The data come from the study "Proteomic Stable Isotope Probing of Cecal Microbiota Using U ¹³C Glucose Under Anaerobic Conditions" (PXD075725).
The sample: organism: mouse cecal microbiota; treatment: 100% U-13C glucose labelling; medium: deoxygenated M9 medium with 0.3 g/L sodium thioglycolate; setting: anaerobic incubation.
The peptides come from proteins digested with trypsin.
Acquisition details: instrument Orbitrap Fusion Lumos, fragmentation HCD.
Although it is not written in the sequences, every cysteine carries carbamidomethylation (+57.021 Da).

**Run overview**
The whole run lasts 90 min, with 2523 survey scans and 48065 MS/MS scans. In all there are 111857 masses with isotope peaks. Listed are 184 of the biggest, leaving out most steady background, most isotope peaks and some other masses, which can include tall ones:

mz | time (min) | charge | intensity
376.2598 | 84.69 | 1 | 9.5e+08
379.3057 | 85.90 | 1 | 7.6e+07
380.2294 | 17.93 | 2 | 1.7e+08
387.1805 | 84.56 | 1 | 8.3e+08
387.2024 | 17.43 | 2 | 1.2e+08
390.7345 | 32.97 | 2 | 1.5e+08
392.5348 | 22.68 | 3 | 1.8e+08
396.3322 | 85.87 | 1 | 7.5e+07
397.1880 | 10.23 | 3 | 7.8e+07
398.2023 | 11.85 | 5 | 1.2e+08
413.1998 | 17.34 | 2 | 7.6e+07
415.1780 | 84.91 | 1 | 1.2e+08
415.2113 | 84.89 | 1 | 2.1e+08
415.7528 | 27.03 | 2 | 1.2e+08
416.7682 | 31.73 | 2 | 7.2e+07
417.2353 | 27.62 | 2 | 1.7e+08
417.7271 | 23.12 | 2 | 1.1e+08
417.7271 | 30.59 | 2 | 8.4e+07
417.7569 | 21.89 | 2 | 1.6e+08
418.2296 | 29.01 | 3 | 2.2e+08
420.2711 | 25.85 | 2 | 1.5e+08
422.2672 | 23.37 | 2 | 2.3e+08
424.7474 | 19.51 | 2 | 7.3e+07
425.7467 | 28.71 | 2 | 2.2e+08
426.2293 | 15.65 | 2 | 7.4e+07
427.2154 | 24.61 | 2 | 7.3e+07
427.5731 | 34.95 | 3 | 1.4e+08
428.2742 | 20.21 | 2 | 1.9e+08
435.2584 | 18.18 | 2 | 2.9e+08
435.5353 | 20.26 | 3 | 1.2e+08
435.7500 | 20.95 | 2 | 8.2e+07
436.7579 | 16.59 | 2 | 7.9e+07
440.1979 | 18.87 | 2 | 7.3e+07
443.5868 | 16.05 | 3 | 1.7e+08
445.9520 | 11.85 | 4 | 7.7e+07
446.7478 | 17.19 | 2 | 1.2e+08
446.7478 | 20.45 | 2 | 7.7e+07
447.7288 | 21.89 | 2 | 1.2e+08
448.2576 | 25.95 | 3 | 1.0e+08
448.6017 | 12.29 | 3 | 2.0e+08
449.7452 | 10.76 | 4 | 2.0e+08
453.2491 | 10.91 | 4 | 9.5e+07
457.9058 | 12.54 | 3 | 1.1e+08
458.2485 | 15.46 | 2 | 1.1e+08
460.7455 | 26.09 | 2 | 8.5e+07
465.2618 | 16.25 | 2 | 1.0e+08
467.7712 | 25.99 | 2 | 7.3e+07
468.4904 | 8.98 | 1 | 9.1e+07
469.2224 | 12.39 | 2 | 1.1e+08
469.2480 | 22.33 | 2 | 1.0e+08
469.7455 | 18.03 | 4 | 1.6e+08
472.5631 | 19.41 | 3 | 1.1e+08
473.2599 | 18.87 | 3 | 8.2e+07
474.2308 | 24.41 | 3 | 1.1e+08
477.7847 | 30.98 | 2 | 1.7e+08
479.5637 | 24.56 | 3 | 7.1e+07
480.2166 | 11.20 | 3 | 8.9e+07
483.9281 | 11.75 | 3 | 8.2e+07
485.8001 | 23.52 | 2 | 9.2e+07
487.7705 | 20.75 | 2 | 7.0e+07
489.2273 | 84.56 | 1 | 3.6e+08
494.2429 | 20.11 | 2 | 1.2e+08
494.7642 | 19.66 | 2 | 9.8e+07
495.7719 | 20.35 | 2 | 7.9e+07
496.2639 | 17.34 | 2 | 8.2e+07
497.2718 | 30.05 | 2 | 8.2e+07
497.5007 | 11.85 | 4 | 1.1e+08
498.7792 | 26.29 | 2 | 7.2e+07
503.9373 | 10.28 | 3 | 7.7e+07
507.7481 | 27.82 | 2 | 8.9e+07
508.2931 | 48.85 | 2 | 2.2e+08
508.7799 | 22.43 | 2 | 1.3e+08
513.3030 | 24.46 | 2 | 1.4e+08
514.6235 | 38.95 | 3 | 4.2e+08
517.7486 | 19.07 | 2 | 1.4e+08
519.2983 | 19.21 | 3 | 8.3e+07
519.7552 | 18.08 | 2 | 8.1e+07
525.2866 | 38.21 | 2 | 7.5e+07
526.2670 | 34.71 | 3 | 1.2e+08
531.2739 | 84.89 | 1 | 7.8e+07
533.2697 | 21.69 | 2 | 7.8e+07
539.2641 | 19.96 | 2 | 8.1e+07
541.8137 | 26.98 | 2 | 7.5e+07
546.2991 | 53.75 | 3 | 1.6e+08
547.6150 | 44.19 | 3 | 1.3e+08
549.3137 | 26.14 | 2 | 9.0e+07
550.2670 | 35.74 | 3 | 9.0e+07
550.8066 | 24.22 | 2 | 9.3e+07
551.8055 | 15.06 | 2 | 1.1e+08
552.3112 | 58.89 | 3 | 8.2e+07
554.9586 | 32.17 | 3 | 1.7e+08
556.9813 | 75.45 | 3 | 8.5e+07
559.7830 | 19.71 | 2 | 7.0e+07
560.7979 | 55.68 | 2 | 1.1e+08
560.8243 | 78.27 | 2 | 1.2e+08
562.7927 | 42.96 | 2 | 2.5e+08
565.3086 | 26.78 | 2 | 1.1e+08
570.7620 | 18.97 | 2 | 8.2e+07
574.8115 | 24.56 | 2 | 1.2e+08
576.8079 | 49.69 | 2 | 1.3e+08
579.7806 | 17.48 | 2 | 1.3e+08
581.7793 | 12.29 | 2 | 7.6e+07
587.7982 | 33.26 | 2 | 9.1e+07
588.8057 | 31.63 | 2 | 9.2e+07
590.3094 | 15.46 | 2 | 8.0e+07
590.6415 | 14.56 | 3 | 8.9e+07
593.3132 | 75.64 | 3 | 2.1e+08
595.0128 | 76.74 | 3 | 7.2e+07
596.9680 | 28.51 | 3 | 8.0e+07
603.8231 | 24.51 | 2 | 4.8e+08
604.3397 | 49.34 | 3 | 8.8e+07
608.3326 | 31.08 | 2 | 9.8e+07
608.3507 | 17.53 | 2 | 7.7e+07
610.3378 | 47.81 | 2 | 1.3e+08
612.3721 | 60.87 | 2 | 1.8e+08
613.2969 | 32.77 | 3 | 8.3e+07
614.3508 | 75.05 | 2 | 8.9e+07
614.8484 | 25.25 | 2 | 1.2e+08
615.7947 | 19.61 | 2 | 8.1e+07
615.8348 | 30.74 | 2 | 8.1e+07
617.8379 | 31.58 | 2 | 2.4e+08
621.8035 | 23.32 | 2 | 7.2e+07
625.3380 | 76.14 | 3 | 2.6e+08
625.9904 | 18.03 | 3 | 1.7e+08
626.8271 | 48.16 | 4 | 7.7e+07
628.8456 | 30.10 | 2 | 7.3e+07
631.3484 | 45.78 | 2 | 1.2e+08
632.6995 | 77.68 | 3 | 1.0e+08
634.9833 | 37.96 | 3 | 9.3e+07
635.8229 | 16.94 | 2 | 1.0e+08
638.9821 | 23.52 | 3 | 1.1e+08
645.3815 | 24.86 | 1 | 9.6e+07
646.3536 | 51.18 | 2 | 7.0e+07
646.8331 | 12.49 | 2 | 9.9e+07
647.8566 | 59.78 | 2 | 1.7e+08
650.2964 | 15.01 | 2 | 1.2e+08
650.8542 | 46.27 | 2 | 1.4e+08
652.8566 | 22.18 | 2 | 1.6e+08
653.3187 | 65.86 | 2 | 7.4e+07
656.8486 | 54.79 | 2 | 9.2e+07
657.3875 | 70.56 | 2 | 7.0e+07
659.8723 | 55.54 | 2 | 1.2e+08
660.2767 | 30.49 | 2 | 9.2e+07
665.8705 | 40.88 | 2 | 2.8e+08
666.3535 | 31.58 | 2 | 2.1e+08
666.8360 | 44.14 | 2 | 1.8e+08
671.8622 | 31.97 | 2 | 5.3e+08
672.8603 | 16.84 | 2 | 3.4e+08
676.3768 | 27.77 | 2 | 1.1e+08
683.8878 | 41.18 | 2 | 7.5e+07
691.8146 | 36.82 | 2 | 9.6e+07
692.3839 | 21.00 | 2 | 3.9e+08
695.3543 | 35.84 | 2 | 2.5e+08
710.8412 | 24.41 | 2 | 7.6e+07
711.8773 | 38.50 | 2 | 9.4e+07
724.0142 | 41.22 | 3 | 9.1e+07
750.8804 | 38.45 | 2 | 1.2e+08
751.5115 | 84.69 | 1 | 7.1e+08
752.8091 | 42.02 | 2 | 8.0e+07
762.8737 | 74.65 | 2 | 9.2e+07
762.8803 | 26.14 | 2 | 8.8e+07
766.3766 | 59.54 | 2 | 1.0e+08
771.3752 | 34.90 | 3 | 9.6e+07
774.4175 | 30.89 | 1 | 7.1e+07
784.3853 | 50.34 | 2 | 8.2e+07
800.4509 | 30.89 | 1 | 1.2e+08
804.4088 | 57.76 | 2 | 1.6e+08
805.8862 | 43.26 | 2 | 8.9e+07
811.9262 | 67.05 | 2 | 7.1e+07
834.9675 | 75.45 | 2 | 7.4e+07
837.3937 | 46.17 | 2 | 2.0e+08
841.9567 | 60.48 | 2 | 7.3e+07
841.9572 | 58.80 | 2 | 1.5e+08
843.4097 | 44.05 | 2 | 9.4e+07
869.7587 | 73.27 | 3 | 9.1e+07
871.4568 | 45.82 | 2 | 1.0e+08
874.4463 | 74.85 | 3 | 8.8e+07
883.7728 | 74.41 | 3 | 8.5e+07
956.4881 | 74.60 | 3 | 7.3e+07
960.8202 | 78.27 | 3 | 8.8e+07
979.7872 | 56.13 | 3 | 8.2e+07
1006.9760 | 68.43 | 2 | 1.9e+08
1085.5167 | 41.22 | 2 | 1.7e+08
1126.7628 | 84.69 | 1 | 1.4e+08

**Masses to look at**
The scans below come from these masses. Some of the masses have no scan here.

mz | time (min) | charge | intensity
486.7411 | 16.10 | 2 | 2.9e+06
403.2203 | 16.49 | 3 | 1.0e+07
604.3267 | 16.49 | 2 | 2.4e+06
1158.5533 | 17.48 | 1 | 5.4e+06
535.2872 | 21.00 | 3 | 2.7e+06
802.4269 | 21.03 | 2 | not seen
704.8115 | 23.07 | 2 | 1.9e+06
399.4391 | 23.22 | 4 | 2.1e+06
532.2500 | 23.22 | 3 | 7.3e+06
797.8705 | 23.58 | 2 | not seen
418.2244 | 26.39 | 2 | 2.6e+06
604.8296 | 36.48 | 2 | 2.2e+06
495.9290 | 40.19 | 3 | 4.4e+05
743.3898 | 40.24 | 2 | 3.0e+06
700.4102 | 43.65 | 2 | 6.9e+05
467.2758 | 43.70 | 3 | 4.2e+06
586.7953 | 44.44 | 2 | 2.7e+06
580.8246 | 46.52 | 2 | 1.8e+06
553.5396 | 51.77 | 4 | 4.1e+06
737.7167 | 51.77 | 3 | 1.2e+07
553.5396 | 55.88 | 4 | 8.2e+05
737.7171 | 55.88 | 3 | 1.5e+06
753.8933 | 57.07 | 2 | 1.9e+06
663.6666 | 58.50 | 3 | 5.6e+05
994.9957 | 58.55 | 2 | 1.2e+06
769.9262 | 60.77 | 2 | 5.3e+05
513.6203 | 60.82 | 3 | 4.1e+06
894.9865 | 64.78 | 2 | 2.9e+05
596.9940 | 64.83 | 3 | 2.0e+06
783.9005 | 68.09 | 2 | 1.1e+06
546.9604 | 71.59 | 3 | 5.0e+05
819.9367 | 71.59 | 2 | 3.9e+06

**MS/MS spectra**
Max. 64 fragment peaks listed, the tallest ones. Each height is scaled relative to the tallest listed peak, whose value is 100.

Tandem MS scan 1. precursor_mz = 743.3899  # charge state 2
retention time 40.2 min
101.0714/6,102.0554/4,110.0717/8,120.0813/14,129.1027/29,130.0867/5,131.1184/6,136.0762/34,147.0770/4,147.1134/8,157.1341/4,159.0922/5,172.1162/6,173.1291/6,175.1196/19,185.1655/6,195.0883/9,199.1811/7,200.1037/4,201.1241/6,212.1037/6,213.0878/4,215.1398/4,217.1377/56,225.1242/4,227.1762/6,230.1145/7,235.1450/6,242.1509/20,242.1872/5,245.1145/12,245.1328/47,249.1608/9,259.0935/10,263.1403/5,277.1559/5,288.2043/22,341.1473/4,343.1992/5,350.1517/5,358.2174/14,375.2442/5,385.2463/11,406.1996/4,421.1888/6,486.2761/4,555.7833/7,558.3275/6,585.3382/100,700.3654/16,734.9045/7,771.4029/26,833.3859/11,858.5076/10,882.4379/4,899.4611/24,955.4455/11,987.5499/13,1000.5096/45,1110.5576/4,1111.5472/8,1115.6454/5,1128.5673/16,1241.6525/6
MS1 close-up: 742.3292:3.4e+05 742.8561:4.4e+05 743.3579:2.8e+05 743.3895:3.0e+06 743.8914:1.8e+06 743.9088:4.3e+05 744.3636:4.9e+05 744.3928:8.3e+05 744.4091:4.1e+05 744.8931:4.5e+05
Proposed sequence: MLLQTQADPAEIR (99%)
Ions assigned:
101.0714: imm Q
102.0554: imm E
175.1196: y(1)
199.1811: internal LL-CO
200.1037: internal QA
212.1037: internal QT-H2O
213.0878: internal DP
217.1377: a(2)
227.1762: internal LL
230.1145: internal QT
242.1509: internal LQ
245.1328: b(2)
288.2043: y(2)
343.1992: internal LQT
358.2174: b(3)
486.2761: b(4)
555.7833: y(10)-H2O++
585.3382: y(5)
700.3654: y(6)
771.4029: y(7)
882.4379: y(8)-NH3
899.4611: y(8)
1000.5096: y(9)
1110.5576: y(10)-H2O
1111.5472: y(10)-NH3
1128.5673: y(10)
1241.6525: y(11)

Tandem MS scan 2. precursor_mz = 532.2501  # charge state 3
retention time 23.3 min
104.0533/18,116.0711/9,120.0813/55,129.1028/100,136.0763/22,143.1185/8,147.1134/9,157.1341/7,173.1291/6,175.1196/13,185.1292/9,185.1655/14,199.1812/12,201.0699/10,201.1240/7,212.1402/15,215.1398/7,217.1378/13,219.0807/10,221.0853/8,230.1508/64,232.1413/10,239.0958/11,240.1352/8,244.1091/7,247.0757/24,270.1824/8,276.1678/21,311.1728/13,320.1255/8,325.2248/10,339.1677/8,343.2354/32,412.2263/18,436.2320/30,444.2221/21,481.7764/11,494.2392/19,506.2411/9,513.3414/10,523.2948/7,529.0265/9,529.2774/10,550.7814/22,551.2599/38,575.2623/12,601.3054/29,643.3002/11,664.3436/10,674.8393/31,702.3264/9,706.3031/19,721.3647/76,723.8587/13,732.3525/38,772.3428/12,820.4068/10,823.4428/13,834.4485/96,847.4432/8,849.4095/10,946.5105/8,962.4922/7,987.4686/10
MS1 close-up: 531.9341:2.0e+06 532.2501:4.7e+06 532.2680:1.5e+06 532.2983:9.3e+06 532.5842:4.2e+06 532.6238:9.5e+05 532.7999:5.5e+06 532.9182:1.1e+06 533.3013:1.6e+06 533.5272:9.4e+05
Proposed sequence: MDFTLSKEHEMAR (99%)
Ions assigned:
104.0533: imm M
120.0813: imm F
175.1196: y(1)
219.0807: a(2)
247.0757: b(2)
494.2392: y(8)++
506.2411: y(4)
550.7814: y(9)++
601.3054: y(10)++
643.3002: y(5)
674.8393: y(11)++
732.3525: y(12)++
772.3428: y(6)
987.4686: y(8)

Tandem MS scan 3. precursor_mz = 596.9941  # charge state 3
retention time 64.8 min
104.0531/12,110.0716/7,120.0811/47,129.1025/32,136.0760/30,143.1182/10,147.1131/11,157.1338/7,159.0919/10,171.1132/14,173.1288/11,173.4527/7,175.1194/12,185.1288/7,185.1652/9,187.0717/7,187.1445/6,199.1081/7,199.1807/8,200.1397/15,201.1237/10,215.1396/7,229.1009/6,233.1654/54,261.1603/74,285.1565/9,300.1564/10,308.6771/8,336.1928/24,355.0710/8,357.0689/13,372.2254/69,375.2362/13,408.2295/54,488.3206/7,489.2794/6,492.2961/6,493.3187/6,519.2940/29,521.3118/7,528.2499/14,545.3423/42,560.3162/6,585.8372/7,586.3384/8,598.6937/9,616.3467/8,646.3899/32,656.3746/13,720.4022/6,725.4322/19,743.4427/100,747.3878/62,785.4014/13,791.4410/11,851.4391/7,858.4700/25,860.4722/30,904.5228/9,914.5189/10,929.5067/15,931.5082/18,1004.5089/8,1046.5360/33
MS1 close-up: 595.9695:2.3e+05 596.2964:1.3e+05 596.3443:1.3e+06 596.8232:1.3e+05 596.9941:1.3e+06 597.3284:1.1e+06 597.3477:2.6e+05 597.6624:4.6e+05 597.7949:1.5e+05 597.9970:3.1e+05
Proposed sequence: KINYPMLADPTGLLSR (99%)
Ions assigned:
104.0531: imm M
136.0760: imm Y
143.1182: internal GL-CO
157.1338: internal LA-CO
171.1132: internal GL
173.1288: internal LS-CO
175.1194: y(1)
185.1288: internal LA
187.0717: internal AD
199.1081: internal PT
201.1237: internal LS
229.1009: internal PM
300.1564: internal LAD
308.6771: b(5)++
372.2254: y(7)++
375.2362: y(3)
488.3206: y(4)
519.2940: b(4)
528.2499: internal PMLAD
545.3423: y(5)
616.3467: b(5)
646.3899: y(6)
725.4322: y(7)-H2O
743.4427: y(7)
747.3878: b(6)
858.4700: y(8)
860.4722: b(7)
929.5067: y(9)
931.5082: b(8)
1046.5360: b(9)

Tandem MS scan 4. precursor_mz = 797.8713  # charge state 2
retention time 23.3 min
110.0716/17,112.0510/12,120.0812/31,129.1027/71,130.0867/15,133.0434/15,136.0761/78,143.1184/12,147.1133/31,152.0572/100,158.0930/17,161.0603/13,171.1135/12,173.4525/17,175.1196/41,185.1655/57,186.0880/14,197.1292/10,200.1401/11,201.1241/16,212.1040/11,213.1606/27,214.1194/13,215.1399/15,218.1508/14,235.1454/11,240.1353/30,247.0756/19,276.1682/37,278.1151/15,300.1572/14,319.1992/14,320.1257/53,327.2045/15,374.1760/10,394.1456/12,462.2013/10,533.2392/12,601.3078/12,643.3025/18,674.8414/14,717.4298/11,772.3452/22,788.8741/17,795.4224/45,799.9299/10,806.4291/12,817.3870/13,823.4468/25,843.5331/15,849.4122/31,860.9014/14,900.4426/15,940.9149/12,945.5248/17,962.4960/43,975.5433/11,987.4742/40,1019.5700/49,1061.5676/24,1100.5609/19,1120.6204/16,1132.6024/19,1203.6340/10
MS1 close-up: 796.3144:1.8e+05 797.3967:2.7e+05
Same neutral mass as scan 2, at another charge and at about the same time. Recurring here: scan 2's b(2), y(1), y(5), y(6), y(8), y(10)++ and y(11)++.
Proposed sequence: MDFTLSKEHEMAR (99%)
Ions assigned:
110.0716: imm H
120.0812: imm F
158.0930: y(1)-NH3
175.1196: y(1)
247.0756: b(2)
394.1456: b(3)
601.3078: y(10)++
643.3025: y(5)
674.8414: y(11)++
772.3452: y(6)
788.8741: prec-H2O++
900.4426: y(7)
987.4742: y(8)
1100.5609: y(9)
Another precursor seems to contribute: FGDAAAVISQDKDTR, 2+, precursor 797.40. Ions: y(2) 276.1682, b(3) 320.1257, b(5) 462.2013, b(6) 533.2392, y(7) 849.4122, y(8) 962.4960, y(9) 1061.5676, y(10) 1132.6024, y(11) 1203.6340

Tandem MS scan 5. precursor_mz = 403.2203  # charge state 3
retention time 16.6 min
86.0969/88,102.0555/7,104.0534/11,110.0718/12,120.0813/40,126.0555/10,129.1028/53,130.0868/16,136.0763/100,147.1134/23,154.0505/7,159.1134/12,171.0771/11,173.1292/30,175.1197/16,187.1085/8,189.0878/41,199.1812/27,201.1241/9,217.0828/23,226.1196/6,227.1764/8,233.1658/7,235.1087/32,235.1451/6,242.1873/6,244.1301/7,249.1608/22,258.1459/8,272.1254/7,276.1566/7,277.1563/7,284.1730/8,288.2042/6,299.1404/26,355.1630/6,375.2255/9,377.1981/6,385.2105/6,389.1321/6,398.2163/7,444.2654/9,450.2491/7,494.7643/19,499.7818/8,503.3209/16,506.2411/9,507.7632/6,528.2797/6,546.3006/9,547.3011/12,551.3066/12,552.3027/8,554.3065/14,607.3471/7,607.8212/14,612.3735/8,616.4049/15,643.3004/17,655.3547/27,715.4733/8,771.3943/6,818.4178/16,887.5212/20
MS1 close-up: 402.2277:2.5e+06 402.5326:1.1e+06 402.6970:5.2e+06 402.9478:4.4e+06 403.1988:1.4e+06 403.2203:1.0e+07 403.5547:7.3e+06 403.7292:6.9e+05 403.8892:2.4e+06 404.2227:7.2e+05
Proposed sequence: ILYYTGVNHK (99%)
Ions assigned:
86.0969: imm L/I
110.0718: imm H
129.1028: y(1)-H2O
130.0868: y(1)-NH3
136.0763: imm Y
147.1134: y(1)
199.1812: a(2)
227.1764: b(2)
258.1459: internal TGV
284.1730: y(2)
398.2163: y(3)
554.3065: y(5)
655.3547: y(6)
818.4178: y(7)
Another precursor seems to contribute: MDFSLDKKHEMAR, 4+, precursor 402.70. Ions: y(1) 175.1197, y(3) 377.1981, y(4) 506.2411, y(5) 643.3004, y(6) 771.3943

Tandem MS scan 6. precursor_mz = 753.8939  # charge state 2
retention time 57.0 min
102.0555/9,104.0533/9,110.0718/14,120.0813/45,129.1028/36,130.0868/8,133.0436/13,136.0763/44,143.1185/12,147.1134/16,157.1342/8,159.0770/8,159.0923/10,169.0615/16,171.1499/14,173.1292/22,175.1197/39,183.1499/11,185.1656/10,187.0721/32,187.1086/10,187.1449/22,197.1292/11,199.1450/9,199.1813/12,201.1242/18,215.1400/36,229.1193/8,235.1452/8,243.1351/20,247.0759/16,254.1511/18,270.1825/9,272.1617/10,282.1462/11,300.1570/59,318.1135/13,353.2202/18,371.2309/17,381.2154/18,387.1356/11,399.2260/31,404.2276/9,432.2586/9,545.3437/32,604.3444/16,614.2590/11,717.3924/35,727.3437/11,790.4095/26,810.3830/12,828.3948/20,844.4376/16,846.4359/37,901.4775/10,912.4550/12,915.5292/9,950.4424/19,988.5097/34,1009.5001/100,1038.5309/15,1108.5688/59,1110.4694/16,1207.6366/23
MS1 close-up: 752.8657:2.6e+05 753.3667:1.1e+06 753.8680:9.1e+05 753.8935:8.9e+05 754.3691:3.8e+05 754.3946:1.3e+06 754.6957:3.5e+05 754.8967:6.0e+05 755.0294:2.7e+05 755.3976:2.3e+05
Proposed sequence: EGIVVYEGDLGSLR (99%)
Ions assigned:
102.0555: a(1)
136.0763: imm Y
159.0770: a(2)
169.0615: b(2)-H2O
171.1499: internal VV-CO
173.1292: internal SL-CO
175.1197: y(1)
187.0721: b(2)
199.1450: internal VV
201.1242: internal SL
229.1193: internal DL
270.1825: internal GIV
272.1617: a(3)
282.1462: b(3)-H2O
300.1570: b(3)
371.2309: a(4)
381.2154: b(4)-H2O
399.2260: b(4)
432.2586: y(4)
545.3437: y(5)
717.3924: y(7)
790.4095: b(7)
846.4359: y(8)
1009.5001: y(9)
1108.5688: y(10)
1207.6366: y(11)

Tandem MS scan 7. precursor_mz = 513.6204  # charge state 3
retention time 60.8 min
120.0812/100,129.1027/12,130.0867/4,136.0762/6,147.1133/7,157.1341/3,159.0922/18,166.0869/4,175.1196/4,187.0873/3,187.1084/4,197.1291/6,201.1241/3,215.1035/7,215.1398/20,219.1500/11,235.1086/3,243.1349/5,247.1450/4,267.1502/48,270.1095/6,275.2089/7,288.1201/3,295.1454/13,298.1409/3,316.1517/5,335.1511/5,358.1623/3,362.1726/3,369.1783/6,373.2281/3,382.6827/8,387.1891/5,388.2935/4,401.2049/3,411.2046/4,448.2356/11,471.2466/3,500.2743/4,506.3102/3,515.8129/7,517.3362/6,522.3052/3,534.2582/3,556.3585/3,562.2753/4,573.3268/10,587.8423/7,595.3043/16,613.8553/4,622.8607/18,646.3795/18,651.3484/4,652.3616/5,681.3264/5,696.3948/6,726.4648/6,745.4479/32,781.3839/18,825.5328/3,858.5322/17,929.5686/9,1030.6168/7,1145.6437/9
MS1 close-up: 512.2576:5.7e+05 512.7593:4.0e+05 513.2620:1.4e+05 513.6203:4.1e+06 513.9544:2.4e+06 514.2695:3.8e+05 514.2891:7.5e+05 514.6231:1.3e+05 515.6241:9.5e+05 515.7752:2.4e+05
Proposed sequence: FFVDTAIVEEIKK (99%)
Ions assigned:
120.0812: imm F
129.1027: y(1)-H2O
130.0867: y(1)-NH3
147.1133: y(1)
187.1084: internal VD-CO
215.1035: internal VD
215.1398: internal EI-CO
219.1500: internal FV-CO
243.1349: internal EI
247.1450: internal FV
267.1502: a(2)
270.1095: internal DTA-H2O
275.2089: y(2)
288.1201: internal DTA
295.1454: b(2)
298.1409: internal VDT-H2O
316.1517: internal VDT
358.1623: internal VEE
362.1726: internal FVD
373.2281: y(6)++
387.1891: internal VDTA
388.2935: y(3)
401.2049: internal DTAI
471.2466: internal IVEE
500.2743: internal EEIK
515.8129: y(9)++
517.3362: y(4)
573.3268: y(10)++
613.8553: y(11)-H2O++
622.8607: y(11)++
646.3795: y(5)
681.3264: b(6)
696.3948: y(12)++
745.4479: y(6)
858.5322: y(7)
929.5686: y(8)
1030.6168: y(9)
1145.6437: y(10)

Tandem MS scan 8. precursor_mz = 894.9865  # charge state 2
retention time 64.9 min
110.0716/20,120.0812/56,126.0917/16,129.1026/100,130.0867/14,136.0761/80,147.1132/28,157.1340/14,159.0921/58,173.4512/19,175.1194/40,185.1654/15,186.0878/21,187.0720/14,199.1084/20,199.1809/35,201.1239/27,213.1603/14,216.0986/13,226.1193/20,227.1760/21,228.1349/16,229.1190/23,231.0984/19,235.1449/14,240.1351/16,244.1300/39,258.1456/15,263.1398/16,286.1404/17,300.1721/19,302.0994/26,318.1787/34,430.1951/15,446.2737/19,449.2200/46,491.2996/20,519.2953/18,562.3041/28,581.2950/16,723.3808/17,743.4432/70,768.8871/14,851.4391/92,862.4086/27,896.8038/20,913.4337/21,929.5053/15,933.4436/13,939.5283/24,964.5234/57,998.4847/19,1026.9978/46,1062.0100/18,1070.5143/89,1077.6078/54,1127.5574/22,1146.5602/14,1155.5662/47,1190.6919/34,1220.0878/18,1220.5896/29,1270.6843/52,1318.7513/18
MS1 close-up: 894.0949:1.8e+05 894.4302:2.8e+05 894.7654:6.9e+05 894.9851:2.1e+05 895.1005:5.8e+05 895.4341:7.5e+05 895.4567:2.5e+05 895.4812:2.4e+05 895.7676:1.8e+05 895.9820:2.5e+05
Same neutral mass as scan 3, in a different charge state and at about the same time. The peaks in common include scan 3's b(4), y(1), y(7) and y(9).
Proposed sequence: KINYPMLADPTGLLSR (90%)
Ions assigned:
136.0761: imm Y
175.1194: y(1)
491.2996: a(4)
519.2953: b(4)
743.4432: y(7)
929.5053: y(9)
1270.6843: y(12)

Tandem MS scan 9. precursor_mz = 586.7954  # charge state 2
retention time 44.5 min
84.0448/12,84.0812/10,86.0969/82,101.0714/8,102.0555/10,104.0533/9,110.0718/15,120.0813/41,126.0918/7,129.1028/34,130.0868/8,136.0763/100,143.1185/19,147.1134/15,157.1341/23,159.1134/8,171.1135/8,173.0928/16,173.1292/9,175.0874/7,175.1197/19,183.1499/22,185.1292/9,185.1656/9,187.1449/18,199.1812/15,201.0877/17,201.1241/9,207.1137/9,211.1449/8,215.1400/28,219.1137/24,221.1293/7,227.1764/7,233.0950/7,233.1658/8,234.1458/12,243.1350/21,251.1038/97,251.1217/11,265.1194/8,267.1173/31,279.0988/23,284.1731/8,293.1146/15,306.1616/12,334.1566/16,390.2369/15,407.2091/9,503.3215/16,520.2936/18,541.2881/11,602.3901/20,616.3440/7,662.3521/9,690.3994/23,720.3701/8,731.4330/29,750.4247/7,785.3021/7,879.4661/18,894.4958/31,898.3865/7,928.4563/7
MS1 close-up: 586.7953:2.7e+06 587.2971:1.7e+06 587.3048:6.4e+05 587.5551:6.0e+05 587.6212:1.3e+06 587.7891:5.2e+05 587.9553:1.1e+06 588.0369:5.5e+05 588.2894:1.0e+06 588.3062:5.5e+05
Proposed sequence: DYYEVLGVSK (99%)
Ions assigned:
84.0448: imm E-H2O
84.0812: imm K-NH3
86.0969: imm L/I
102.0555: imm E
129.1028: y(1)-H2O
130.0868: y(1)-NH3
136.0763: imm Y
147.1134: y(1)
234.1458: y(2)
251.1038: a(2)
279.0988: b(2)
390.2369: y(4)
503.3215: y(5)
602.3901: y(6)
731.4330: y(7)
894.4958: y(8)

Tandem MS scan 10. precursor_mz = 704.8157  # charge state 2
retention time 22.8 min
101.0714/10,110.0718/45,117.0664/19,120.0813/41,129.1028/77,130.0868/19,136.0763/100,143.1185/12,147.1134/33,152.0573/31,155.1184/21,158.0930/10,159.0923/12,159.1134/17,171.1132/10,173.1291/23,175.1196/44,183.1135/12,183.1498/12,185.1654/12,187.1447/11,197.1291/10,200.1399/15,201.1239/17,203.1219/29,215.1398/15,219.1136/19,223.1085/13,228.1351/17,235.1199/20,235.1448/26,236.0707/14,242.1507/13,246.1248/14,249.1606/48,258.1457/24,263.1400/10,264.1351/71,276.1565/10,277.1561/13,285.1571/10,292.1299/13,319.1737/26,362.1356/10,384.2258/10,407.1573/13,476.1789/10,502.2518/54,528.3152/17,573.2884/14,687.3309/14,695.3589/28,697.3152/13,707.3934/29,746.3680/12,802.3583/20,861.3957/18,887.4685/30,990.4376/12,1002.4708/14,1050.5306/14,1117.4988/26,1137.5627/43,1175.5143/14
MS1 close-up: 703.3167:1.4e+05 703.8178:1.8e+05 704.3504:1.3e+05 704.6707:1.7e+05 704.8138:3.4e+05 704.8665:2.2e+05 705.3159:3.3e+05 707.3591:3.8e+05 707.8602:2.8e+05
Proposed sequence: no confident match

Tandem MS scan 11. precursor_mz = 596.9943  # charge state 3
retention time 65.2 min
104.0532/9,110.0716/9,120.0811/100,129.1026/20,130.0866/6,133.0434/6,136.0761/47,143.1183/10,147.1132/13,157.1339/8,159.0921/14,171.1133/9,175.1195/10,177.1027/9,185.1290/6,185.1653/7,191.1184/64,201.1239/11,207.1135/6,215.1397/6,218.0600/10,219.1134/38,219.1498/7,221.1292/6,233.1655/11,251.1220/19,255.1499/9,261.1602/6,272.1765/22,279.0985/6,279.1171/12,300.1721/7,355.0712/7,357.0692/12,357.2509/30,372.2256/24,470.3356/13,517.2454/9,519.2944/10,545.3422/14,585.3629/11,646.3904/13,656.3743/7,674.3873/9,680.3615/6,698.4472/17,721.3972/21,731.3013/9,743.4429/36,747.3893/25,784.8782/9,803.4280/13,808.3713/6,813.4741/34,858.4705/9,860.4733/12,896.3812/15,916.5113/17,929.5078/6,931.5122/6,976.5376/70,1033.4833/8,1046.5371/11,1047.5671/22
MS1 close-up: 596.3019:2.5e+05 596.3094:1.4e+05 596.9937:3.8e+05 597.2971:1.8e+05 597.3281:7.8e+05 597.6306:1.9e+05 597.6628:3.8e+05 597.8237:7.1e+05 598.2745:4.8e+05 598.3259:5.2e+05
Same precursor as scan 3 and at about the same time. The peaks in common include scan 3's b(9), y(1), y(5), y(6), y(7), y(7)++, y(8) and y(9).
Proposed sequence: KINYPMLADPTGLLSR (99%)
Ions assigned:
104.0532: imm M
136.0761: imm Y
175.1195: y(1)
372.2256: y(7)++
519.2944: b(4)
545.3422: y(5)
646.3904: y(6)
743.4429: y(7)
747.3893: b(6)
858.4705: y(8)
860.4733: b(7)
929.5078: y(9)
931.5122: b(8)
1046.5371: b(9)

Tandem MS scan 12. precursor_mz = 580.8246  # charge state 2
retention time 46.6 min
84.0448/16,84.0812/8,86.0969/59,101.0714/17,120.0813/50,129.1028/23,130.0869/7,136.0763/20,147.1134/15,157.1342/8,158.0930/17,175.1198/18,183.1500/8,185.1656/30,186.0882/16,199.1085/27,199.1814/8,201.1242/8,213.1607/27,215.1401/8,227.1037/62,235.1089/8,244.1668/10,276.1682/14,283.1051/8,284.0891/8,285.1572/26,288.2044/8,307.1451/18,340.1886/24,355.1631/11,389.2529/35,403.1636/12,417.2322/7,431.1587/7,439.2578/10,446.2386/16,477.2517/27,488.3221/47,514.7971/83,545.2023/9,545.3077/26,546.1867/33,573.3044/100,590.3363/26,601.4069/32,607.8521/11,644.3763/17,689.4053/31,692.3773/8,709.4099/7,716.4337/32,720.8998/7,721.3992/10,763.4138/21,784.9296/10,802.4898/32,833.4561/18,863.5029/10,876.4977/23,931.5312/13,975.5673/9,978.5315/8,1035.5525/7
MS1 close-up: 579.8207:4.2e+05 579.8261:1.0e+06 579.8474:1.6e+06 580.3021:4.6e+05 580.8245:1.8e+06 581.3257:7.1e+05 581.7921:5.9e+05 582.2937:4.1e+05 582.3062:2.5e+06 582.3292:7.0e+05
Proposed sequence: NAVIAFEQLR (99%)
Ions assigned:
84.0448: imm E-H2O
86.0969: imm L/I
101.0714: imm Q
120.0813: imm F
158.0930: a(2)
175.1198: y(1)
186.0882: b(2)
285.1572: b(3)
288.2044: y(2)
514.7971: y(9)-H2O++
545.3077: y(4)
692.3773: y(5)
763.4138: y(6)
876.4977: y(7)
975.5673: y(8)

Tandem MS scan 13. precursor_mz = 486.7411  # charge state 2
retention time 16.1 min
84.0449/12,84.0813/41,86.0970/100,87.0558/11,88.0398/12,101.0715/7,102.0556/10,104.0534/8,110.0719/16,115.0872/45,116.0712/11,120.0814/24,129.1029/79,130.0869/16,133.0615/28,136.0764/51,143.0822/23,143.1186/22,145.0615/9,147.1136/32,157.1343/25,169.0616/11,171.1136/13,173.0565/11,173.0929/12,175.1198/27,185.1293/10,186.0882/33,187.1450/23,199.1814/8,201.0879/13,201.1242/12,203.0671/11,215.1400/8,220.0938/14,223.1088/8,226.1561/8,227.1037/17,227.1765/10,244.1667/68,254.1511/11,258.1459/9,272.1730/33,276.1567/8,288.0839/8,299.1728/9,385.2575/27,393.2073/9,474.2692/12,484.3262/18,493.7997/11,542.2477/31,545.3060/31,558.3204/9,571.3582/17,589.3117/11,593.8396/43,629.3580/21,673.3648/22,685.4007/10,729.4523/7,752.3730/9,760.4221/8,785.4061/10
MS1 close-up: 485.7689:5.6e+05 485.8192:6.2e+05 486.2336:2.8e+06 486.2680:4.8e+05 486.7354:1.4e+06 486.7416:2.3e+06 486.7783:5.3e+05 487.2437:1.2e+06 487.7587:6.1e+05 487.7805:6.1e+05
Proposed sequence: DGDNSVLPR (98%)
Ions assigned:
86.0970: imm L/I
87.0558: imm N
88.0398: a(1)
145.0615: a(2)
173.0565: b(2)
175.1198: y(1)
272.1730: y(2)
288.0839: b(3)
385.2575: y(3)
484.3262: y(4)
571.3582: y(5)
685.4007: y(6)

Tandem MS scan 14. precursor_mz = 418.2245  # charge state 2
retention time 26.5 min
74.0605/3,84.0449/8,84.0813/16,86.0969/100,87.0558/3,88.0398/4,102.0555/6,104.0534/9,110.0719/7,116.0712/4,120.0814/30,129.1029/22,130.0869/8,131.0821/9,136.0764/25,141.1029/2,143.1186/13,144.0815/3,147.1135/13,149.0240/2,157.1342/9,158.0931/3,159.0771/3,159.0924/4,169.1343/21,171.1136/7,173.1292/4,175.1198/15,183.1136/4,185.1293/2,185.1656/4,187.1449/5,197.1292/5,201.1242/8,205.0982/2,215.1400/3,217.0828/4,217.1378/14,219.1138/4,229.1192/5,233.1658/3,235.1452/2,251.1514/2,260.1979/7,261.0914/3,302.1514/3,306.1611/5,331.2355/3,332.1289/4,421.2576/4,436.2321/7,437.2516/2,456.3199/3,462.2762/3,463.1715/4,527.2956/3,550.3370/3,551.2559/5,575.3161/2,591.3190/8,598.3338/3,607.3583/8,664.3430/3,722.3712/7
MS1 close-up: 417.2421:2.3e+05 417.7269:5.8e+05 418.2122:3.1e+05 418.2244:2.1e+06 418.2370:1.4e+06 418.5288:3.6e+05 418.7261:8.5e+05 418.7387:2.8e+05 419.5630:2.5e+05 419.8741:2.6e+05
Proposed sequence: LMEMAIK (95%)
Ions assigned:
84.0449: imm E-H2O
84.0813: imm K-NH3
86.0969: imm L/I
102.0555: imm E
104.0534: imm M
129.1029: y(1)-H2O
130.0869: y(1)-NH3
147.1135: y(1)
217.1378: a(2)
260.1979: y(2)
331.2355: y(3)
332.1289: internal EMA
462.2762: y(4)
463.1715: internal MEMA
591.3190: y(5)

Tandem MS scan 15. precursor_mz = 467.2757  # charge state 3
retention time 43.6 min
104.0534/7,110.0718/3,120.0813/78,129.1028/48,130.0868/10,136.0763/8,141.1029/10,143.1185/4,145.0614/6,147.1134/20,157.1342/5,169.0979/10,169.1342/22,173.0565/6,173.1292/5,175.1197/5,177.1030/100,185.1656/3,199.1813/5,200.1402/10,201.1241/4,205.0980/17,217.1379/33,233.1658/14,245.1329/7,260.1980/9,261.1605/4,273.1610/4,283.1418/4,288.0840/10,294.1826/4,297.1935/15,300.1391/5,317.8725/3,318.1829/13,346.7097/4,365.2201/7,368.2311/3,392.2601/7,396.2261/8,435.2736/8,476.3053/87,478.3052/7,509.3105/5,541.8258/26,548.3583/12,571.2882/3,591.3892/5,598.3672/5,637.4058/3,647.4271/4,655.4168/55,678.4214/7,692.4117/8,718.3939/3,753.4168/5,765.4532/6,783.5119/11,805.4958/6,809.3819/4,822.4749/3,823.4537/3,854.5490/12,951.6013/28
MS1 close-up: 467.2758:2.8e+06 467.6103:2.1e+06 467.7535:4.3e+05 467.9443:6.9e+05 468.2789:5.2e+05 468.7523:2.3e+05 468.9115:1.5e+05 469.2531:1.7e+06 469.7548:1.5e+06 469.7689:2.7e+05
Proposed sequence: GFIMPAKPANILK (99%)
Ions assigned:
104.0534: imm M
120.0813: imm F
129.1028: y(1)-H2O
130.0868: y(1)-NH3
141.1029: internal PA-CO
147.1134: y(1)
169.0979: internal PA
177.1030: a(2)
200.1402: internal AK
205.0980: b(2)
217.1379: internal IM-CO
233.1658: internal FI-CO
245.1329: internal IM
260.1980: y(2)
261.1605: internal FI
283.1418: internal PAN
297.1935: internal PAK
300.1391: internal MPA
318.1829: b(3)
368.2311: internal AKPA
392.2601: y(7)++
396.2261: internal PANI
476.3053: y(9)++
509.3105: internal PANIL
541.8258: y(10)++
598.3672: y(11)++
655.4168: y(6)
783.5119: y(7)
854.5490: y(8)
951.6013: y(9)

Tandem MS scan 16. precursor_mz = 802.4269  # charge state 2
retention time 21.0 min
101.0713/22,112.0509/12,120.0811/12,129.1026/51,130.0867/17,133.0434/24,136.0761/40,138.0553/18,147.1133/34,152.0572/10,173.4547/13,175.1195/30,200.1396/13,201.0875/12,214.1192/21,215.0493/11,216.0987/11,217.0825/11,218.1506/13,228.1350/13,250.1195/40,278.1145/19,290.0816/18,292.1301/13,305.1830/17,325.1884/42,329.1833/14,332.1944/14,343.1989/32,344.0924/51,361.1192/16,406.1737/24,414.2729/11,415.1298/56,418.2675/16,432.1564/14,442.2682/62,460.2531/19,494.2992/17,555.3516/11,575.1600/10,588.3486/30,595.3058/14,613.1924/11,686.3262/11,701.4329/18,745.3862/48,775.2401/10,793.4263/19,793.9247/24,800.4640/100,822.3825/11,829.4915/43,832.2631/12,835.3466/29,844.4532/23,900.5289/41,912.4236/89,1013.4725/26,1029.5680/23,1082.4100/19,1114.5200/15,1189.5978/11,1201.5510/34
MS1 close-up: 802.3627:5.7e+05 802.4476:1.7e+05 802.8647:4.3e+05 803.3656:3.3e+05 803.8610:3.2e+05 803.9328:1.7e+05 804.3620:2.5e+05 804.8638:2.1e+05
Proposed sequence: RIDEVNKMAELGTK (60%)
Ions assigned:
129.1026: y(1)-H2O
130.0867: y(1)-NH3
147.1133: y(1)
305.1830: y(3)
418.2675: y(4)
793.4263: prec-H2O++
793.9247: prec-NH3++

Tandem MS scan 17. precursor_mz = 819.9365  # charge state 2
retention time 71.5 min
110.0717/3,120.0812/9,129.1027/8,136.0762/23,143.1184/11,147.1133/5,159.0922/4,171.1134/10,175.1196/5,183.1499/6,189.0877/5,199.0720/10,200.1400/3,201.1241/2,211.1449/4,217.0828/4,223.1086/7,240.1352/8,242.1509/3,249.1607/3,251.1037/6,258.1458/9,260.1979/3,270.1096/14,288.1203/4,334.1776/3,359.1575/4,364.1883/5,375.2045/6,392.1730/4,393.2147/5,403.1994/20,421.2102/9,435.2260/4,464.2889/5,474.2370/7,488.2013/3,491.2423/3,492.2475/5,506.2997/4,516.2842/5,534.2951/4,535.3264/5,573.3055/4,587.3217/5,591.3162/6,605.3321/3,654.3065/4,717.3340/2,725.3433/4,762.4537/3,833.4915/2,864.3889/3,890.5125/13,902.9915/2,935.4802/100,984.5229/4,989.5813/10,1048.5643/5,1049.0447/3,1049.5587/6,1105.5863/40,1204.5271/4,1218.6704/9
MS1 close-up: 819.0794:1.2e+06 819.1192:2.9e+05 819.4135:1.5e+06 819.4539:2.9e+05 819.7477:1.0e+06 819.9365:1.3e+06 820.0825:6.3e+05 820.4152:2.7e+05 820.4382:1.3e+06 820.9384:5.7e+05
Proposed sequence: AVSYIGIPLAYVGCR (99%)
Ions assigned:
136.0762: imm Y
143.1184: a(2)
171.1134: b(2)
175.1196: y(1)
183.1499: internal IP-CO
211.1449: internal IP
223.1086: internal SY-CO
240.1352: b(3)-H2O
251.1037: internal SY
258.1458: b(3)
334.1776: internal YIG
364.1883: internal SYI
392.1730: y(3)
393.2147: a(4)
403.1994: b(4)-H2O
421.2102: b(4)
491.2423: y(4)
506.2997: a(5)
516.2842: b(5)-H2O
534.2951: b(5)
573.3055: b(6)-H2O
591.3162: b(6)
654.3065: y(5)
725.3433: y(6)
935.4802: y(8)
1048.5643: y(9)
1049.5587: y(9) iso1
1105.5863: y(10)
1218.6704: y(11)

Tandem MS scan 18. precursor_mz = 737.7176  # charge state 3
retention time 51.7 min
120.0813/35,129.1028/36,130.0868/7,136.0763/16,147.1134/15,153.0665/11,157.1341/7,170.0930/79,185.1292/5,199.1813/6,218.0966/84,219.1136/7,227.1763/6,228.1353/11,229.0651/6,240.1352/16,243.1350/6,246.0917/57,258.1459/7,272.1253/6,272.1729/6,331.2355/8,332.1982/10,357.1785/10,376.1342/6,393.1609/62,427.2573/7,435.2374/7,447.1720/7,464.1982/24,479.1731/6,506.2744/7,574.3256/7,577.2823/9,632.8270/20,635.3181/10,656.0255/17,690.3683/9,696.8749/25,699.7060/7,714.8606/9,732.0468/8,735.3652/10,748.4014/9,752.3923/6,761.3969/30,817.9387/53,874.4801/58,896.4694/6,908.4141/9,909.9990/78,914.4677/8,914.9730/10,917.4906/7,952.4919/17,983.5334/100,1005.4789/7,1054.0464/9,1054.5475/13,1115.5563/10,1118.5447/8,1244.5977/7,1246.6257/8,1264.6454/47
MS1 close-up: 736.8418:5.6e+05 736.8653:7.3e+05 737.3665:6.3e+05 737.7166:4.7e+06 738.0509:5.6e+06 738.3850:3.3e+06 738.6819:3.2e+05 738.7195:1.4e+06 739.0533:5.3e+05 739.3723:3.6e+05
Proposed sequence: NMFALLEKPGYEKETEAIK (99%)
Ions assigned:
120.0813: imm F
129.1028: y(1)-H2O
130.0868: y(1)-NH3
136.0763: imm Y
147.1134: y(1)
157.1341: internal AL-CO
185.1292: internal AL
199.1813: internal LL-CO
218.0966: a(2)
219.1136: internal FA
227.1763: internal LL
229.0651: b(2)-NH3
240.1352: internal EK-H2O
243.1350: internal LE
246.0917: b(2)
258.1459: internal EK
331.2355: y(3)
332.1982: internal FAL
376.1342: b(3)-NH3
393.1609: b(3)
427.2573: internal ALLE
447.1720: b(4)-NH3
464.1982: b(4)
577.2823: b(5)
632.8270: b(11)++
656.0255: y(17)+++
690.3683: b(6)
696.8749: y(12)++
699.7060: y(18)+++
732.0468: prec-NH3+++
752.3923: b(13)-H2O++
761.3969: b(13)++
817.9387: y(14)++
874.4801: y(15)++
909.9990: y(16)++
983.5334: y(17)++
1246.6257: b(11)-H2O
1264.6454: b(11)

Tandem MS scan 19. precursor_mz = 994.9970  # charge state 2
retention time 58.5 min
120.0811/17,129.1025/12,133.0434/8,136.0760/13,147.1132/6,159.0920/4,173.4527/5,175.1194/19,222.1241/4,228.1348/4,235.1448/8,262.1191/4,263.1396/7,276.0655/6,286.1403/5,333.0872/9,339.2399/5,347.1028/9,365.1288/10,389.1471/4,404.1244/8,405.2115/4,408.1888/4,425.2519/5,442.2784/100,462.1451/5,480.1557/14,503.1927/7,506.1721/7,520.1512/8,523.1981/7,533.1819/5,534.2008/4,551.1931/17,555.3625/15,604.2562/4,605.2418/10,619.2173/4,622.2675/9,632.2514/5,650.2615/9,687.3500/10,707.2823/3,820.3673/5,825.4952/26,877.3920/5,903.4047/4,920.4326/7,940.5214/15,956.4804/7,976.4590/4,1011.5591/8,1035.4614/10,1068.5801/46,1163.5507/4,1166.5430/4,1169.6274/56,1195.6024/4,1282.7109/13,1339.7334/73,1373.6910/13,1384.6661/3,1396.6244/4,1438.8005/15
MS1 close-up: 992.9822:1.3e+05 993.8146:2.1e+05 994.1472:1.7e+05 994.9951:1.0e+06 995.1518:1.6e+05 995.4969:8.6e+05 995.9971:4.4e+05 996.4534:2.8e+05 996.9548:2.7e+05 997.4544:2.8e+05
Proposed sequence: FGCDAVGLTGADGNVIPAVR (99%)
Ions assigned:
120.0811: imm F
133.0434: imm C(cam)
175.1194: y(1)
228.1348: internal AVG
276.0655: internal CD
286.1403: internal DAV
333.0872: internal GCD
347.1028: internal CDA
365.1288: b(3)
404.1244: internal GCDA
425.2519: y(4)-NH3
442.2784: y(4)
462.1451: b(4)-H2O
480.1557: b(4)
523.1981: a(5)
533.1819: b(5)-H2O
551.1931: b(5)
555.3625: y(5)
622.2675: a(6)
632.2514: b(6)-H2O
650.2615: b(6)
707.2823: b(7)
820.3673: b(8)
825.4952: y(8)
903.4047: b(9)-H2O
940.5214: y(9)
1011.5591: y(10)
1068.5801: y(11)
1169.6274: y(12)
1282.7109: y(13)
1339.7334: y(14)
1438.8005: y(15)

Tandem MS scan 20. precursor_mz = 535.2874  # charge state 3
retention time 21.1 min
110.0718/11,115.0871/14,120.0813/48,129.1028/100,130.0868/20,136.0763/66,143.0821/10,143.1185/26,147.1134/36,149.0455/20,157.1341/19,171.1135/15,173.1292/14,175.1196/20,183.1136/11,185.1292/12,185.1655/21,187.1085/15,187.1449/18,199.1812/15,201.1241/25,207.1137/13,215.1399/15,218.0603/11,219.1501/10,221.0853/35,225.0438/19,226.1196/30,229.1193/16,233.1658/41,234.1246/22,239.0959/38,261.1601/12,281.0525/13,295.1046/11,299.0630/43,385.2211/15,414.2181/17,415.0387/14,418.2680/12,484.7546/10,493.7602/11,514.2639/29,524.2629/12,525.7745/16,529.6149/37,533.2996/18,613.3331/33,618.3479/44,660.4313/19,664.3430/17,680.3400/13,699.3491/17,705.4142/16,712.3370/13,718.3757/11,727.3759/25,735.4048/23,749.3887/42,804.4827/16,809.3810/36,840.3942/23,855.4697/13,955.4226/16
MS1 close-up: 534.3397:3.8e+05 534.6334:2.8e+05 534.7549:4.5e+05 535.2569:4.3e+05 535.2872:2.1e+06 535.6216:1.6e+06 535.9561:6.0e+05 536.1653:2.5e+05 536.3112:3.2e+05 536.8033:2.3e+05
Proposed sequence: RIDEVNKMAELGTK (99%)
Ions assigned:
129.1028: y(1)-H2O
130.0868: y(1)-NH3
147.1134: y(1)
201.1241: y(4)-NH3++
385.2211: b(3)
418.2680: y(4)
484.7546: b(8)-H2O++
493.7602: b(8)++
514.2639: b(4)
529.6149: prec-NH3+++
613.3331: b(5)
618.3479: y(6)
727.3759: b(6)
749.3887: y(7)
855.4697: b(7)

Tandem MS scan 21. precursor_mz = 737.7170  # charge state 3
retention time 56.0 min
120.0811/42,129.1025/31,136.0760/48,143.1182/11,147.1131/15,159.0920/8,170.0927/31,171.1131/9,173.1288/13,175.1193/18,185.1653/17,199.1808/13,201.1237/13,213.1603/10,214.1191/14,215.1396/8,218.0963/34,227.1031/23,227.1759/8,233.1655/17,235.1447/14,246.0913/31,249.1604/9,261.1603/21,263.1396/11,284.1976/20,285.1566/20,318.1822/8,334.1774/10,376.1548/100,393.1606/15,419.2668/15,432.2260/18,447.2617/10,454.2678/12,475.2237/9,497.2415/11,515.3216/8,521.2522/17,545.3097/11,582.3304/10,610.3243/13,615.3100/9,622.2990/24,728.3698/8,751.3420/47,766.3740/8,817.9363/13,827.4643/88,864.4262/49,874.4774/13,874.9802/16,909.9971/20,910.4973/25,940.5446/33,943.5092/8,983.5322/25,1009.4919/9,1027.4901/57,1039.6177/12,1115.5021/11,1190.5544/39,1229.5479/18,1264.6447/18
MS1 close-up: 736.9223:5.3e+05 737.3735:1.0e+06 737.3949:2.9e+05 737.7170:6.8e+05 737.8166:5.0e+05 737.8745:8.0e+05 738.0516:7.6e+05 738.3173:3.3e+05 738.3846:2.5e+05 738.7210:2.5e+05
The same precursor as scan 18, but 4 min later. The peaks in common include that scan's b(2), b(3), b(11), y(1), y(14)++, y(15)++, y(16)++ and y(17)++.
Proposed sequence: NMFALLEKPGYEKETEAIK (90%)
Ions assigned:
120.0811: imm F
129.1025: y(1)-H2O
136.0760: imm Y
147.1131: y(1)
218.0963: a(2)
246.0913: b(2)
393.1606: b(3)
817.9363: y(14)++
874.4774: y(15)++
874.9802: y(15)++ iso1
909.9971: y(16)++
910.4973: y(16)++ iso1
983.5322: y(17)++
1264.6447: b(11)

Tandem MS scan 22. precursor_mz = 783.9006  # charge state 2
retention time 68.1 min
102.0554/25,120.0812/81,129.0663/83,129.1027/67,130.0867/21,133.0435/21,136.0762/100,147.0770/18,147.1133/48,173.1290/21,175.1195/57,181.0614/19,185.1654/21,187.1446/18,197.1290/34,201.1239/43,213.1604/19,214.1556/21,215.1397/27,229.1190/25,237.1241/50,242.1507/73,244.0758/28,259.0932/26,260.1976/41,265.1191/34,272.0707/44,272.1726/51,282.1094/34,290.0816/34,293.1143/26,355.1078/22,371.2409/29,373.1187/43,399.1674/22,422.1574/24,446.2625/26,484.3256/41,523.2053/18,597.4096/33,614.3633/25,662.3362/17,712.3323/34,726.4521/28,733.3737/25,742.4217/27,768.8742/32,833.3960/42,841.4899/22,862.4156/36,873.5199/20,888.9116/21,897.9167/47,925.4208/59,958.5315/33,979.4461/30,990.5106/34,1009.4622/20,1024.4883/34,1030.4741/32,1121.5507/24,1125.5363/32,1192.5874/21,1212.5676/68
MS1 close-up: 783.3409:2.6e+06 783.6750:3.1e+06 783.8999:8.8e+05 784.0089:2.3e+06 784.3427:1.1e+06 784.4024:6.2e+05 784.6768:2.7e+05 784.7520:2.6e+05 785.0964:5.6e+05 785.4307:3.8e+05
Proposed sequence: AGLLSTVCNYVVDR (99%)
Ions assigned:
129.0663: b(2)
133.0435: imm C(cam)
136.0762: imm Y
175.1195: y(1)
214.1556: a(3)
242.1507: b(3)
925.4208: y(7)
1024.4883: y(8)
1125.5363: y(9)
1212.5676: y(10)
Another precursor seems to contribute: ECTYEEICAAMKEASEGELK, 3+, precursor 783.34. Ions: y(1) 147.1133, y(2) 260.1976, b(2) 290.0816, y(4) 446.2625, y(6) 662.3362, y(7) 733.3737, y(8) 862.4156, y(9) 990.5106, y(10) 1121.5507, y(11) 1192.5874

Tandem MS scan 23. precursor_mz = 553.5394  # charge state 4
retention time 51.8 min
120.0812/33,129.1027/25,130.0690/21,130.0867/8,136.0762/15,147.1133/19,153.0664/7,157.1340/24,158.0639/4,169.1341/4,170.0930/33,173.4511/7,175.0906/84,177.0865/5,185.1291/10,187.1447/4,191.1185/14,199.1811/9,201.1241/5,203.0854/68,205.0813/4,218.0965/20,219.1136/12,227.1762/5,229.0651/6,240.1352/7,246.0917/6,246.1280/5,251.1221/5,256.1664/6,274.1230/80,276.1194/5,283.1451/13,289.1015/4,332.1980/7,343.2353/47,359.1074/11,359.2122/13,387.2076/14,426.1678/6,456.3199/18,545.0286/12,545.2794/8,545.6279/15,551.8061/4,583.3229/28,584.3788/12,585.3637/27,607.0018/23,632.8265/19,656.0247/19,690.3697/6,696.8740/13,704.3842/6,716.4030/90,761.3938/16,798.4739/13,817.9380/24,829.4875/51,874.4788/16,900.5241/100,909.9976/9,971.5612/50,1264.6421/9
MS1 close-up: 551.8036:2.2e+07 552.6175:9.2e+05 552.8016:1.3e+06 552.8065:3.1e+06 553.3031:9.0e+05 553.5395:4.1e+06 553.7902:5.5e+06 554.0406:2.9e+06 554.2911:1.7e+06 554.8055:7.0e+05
Same neutral mass as scan 21, in a different charge state, but 4 min earlier. The peaks in common include scan 21's b(2), b(11), y(1), y(14)++, y(15)++ and y(16)++.
Proposed sequence: NMFALLEKPGYEKETEAIK (99%)
Ions assigned:
120.0812: imm F
129.1027: y(1)-H2O
130.0867: y(1)-NH3
136.0762: imm Y
147.1133: y(1)
218.0965: a(2)
229.0651: b(2)-NH3
246.0917: b(2)
332.1980: internal FAL
545.6279: y(14)+++
583.3229: y(15)+++
607.0018: y(16)+++
632.8265: b(11)++
656.0247: y(17)+++
690.3697: b(6)
696.8740: y(12)++
761.3938: b(13)++
817.9380: y(14)++
874.4788: y(15)++
909.9976: y(16)++
1264.6421: b(11)

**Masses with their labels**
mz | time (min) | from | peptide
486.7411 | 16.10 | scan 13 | DGDNSVLPR
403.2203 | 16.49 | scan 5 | ILYYTGVNHK
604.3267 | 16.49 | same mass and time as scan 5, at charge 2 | ILYYTGVNHK
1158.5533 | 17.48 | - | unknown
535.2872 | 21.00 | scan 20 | RIDEVNKMAELGTK
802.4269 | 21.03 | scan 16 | RIDEVNKMAELGTK (uncertain)
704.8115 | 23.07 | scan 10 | unknown
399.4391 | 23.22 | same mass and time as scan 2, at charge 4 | MDFTLSKEHEMAR
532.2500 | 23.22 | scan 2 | MDFTLSKEHEMAR
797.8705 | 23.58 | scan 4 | MDFTLSKEHEMAR
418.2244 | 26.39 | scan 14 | LMEMAIK
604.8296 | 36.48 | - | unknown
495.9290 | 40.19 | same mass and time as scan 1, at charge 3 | MLLQTQADPAEIR
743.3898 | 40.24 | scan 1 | MLLQTQADPAEIR
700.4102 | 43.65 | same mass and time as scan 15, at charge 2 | GFIMPAKPANILK
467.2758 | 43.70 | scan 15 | GFIMPAKPANILK
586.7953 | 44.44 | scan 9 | DYYEVLGVSK
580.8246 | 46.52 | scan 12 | NAVIAFEQLR
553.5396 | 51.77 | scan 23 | NMFALLEKPGYEKETEAIK
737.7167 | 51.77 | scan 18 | NMFALLEKPGYEKETEAIK
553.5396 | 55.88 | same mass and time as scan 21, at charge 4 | NMFALLEKPGYEKETEAIK
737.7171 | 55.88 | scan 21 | NMFALLEKPGYEKETEAIK
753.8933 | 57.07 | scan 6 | EGIVVYEGDLGSLR
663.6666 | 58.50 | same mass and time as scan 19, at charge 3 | FGCDAVGLTGADGNVIPAVR
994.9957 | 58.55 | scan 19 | FGCDAVGLTGADGNVIPAVR
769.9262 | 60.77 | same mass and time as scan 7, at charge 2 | FFVDTAIVEEIKK
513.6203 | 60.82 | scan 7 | FFVDTAIVEEIKK
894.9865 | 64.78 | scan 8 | KINYPMLADPTGLLSR
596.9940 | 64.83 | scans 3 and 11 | KINYPMLADPTGLLSR
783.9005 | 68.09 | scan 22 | AGLLSTVCNYVVDR
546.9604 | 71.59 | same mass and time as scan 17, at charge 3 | AVSYIGIPLAYVGCR
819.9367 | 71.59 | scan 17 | AVSYIGIPLAYVGCR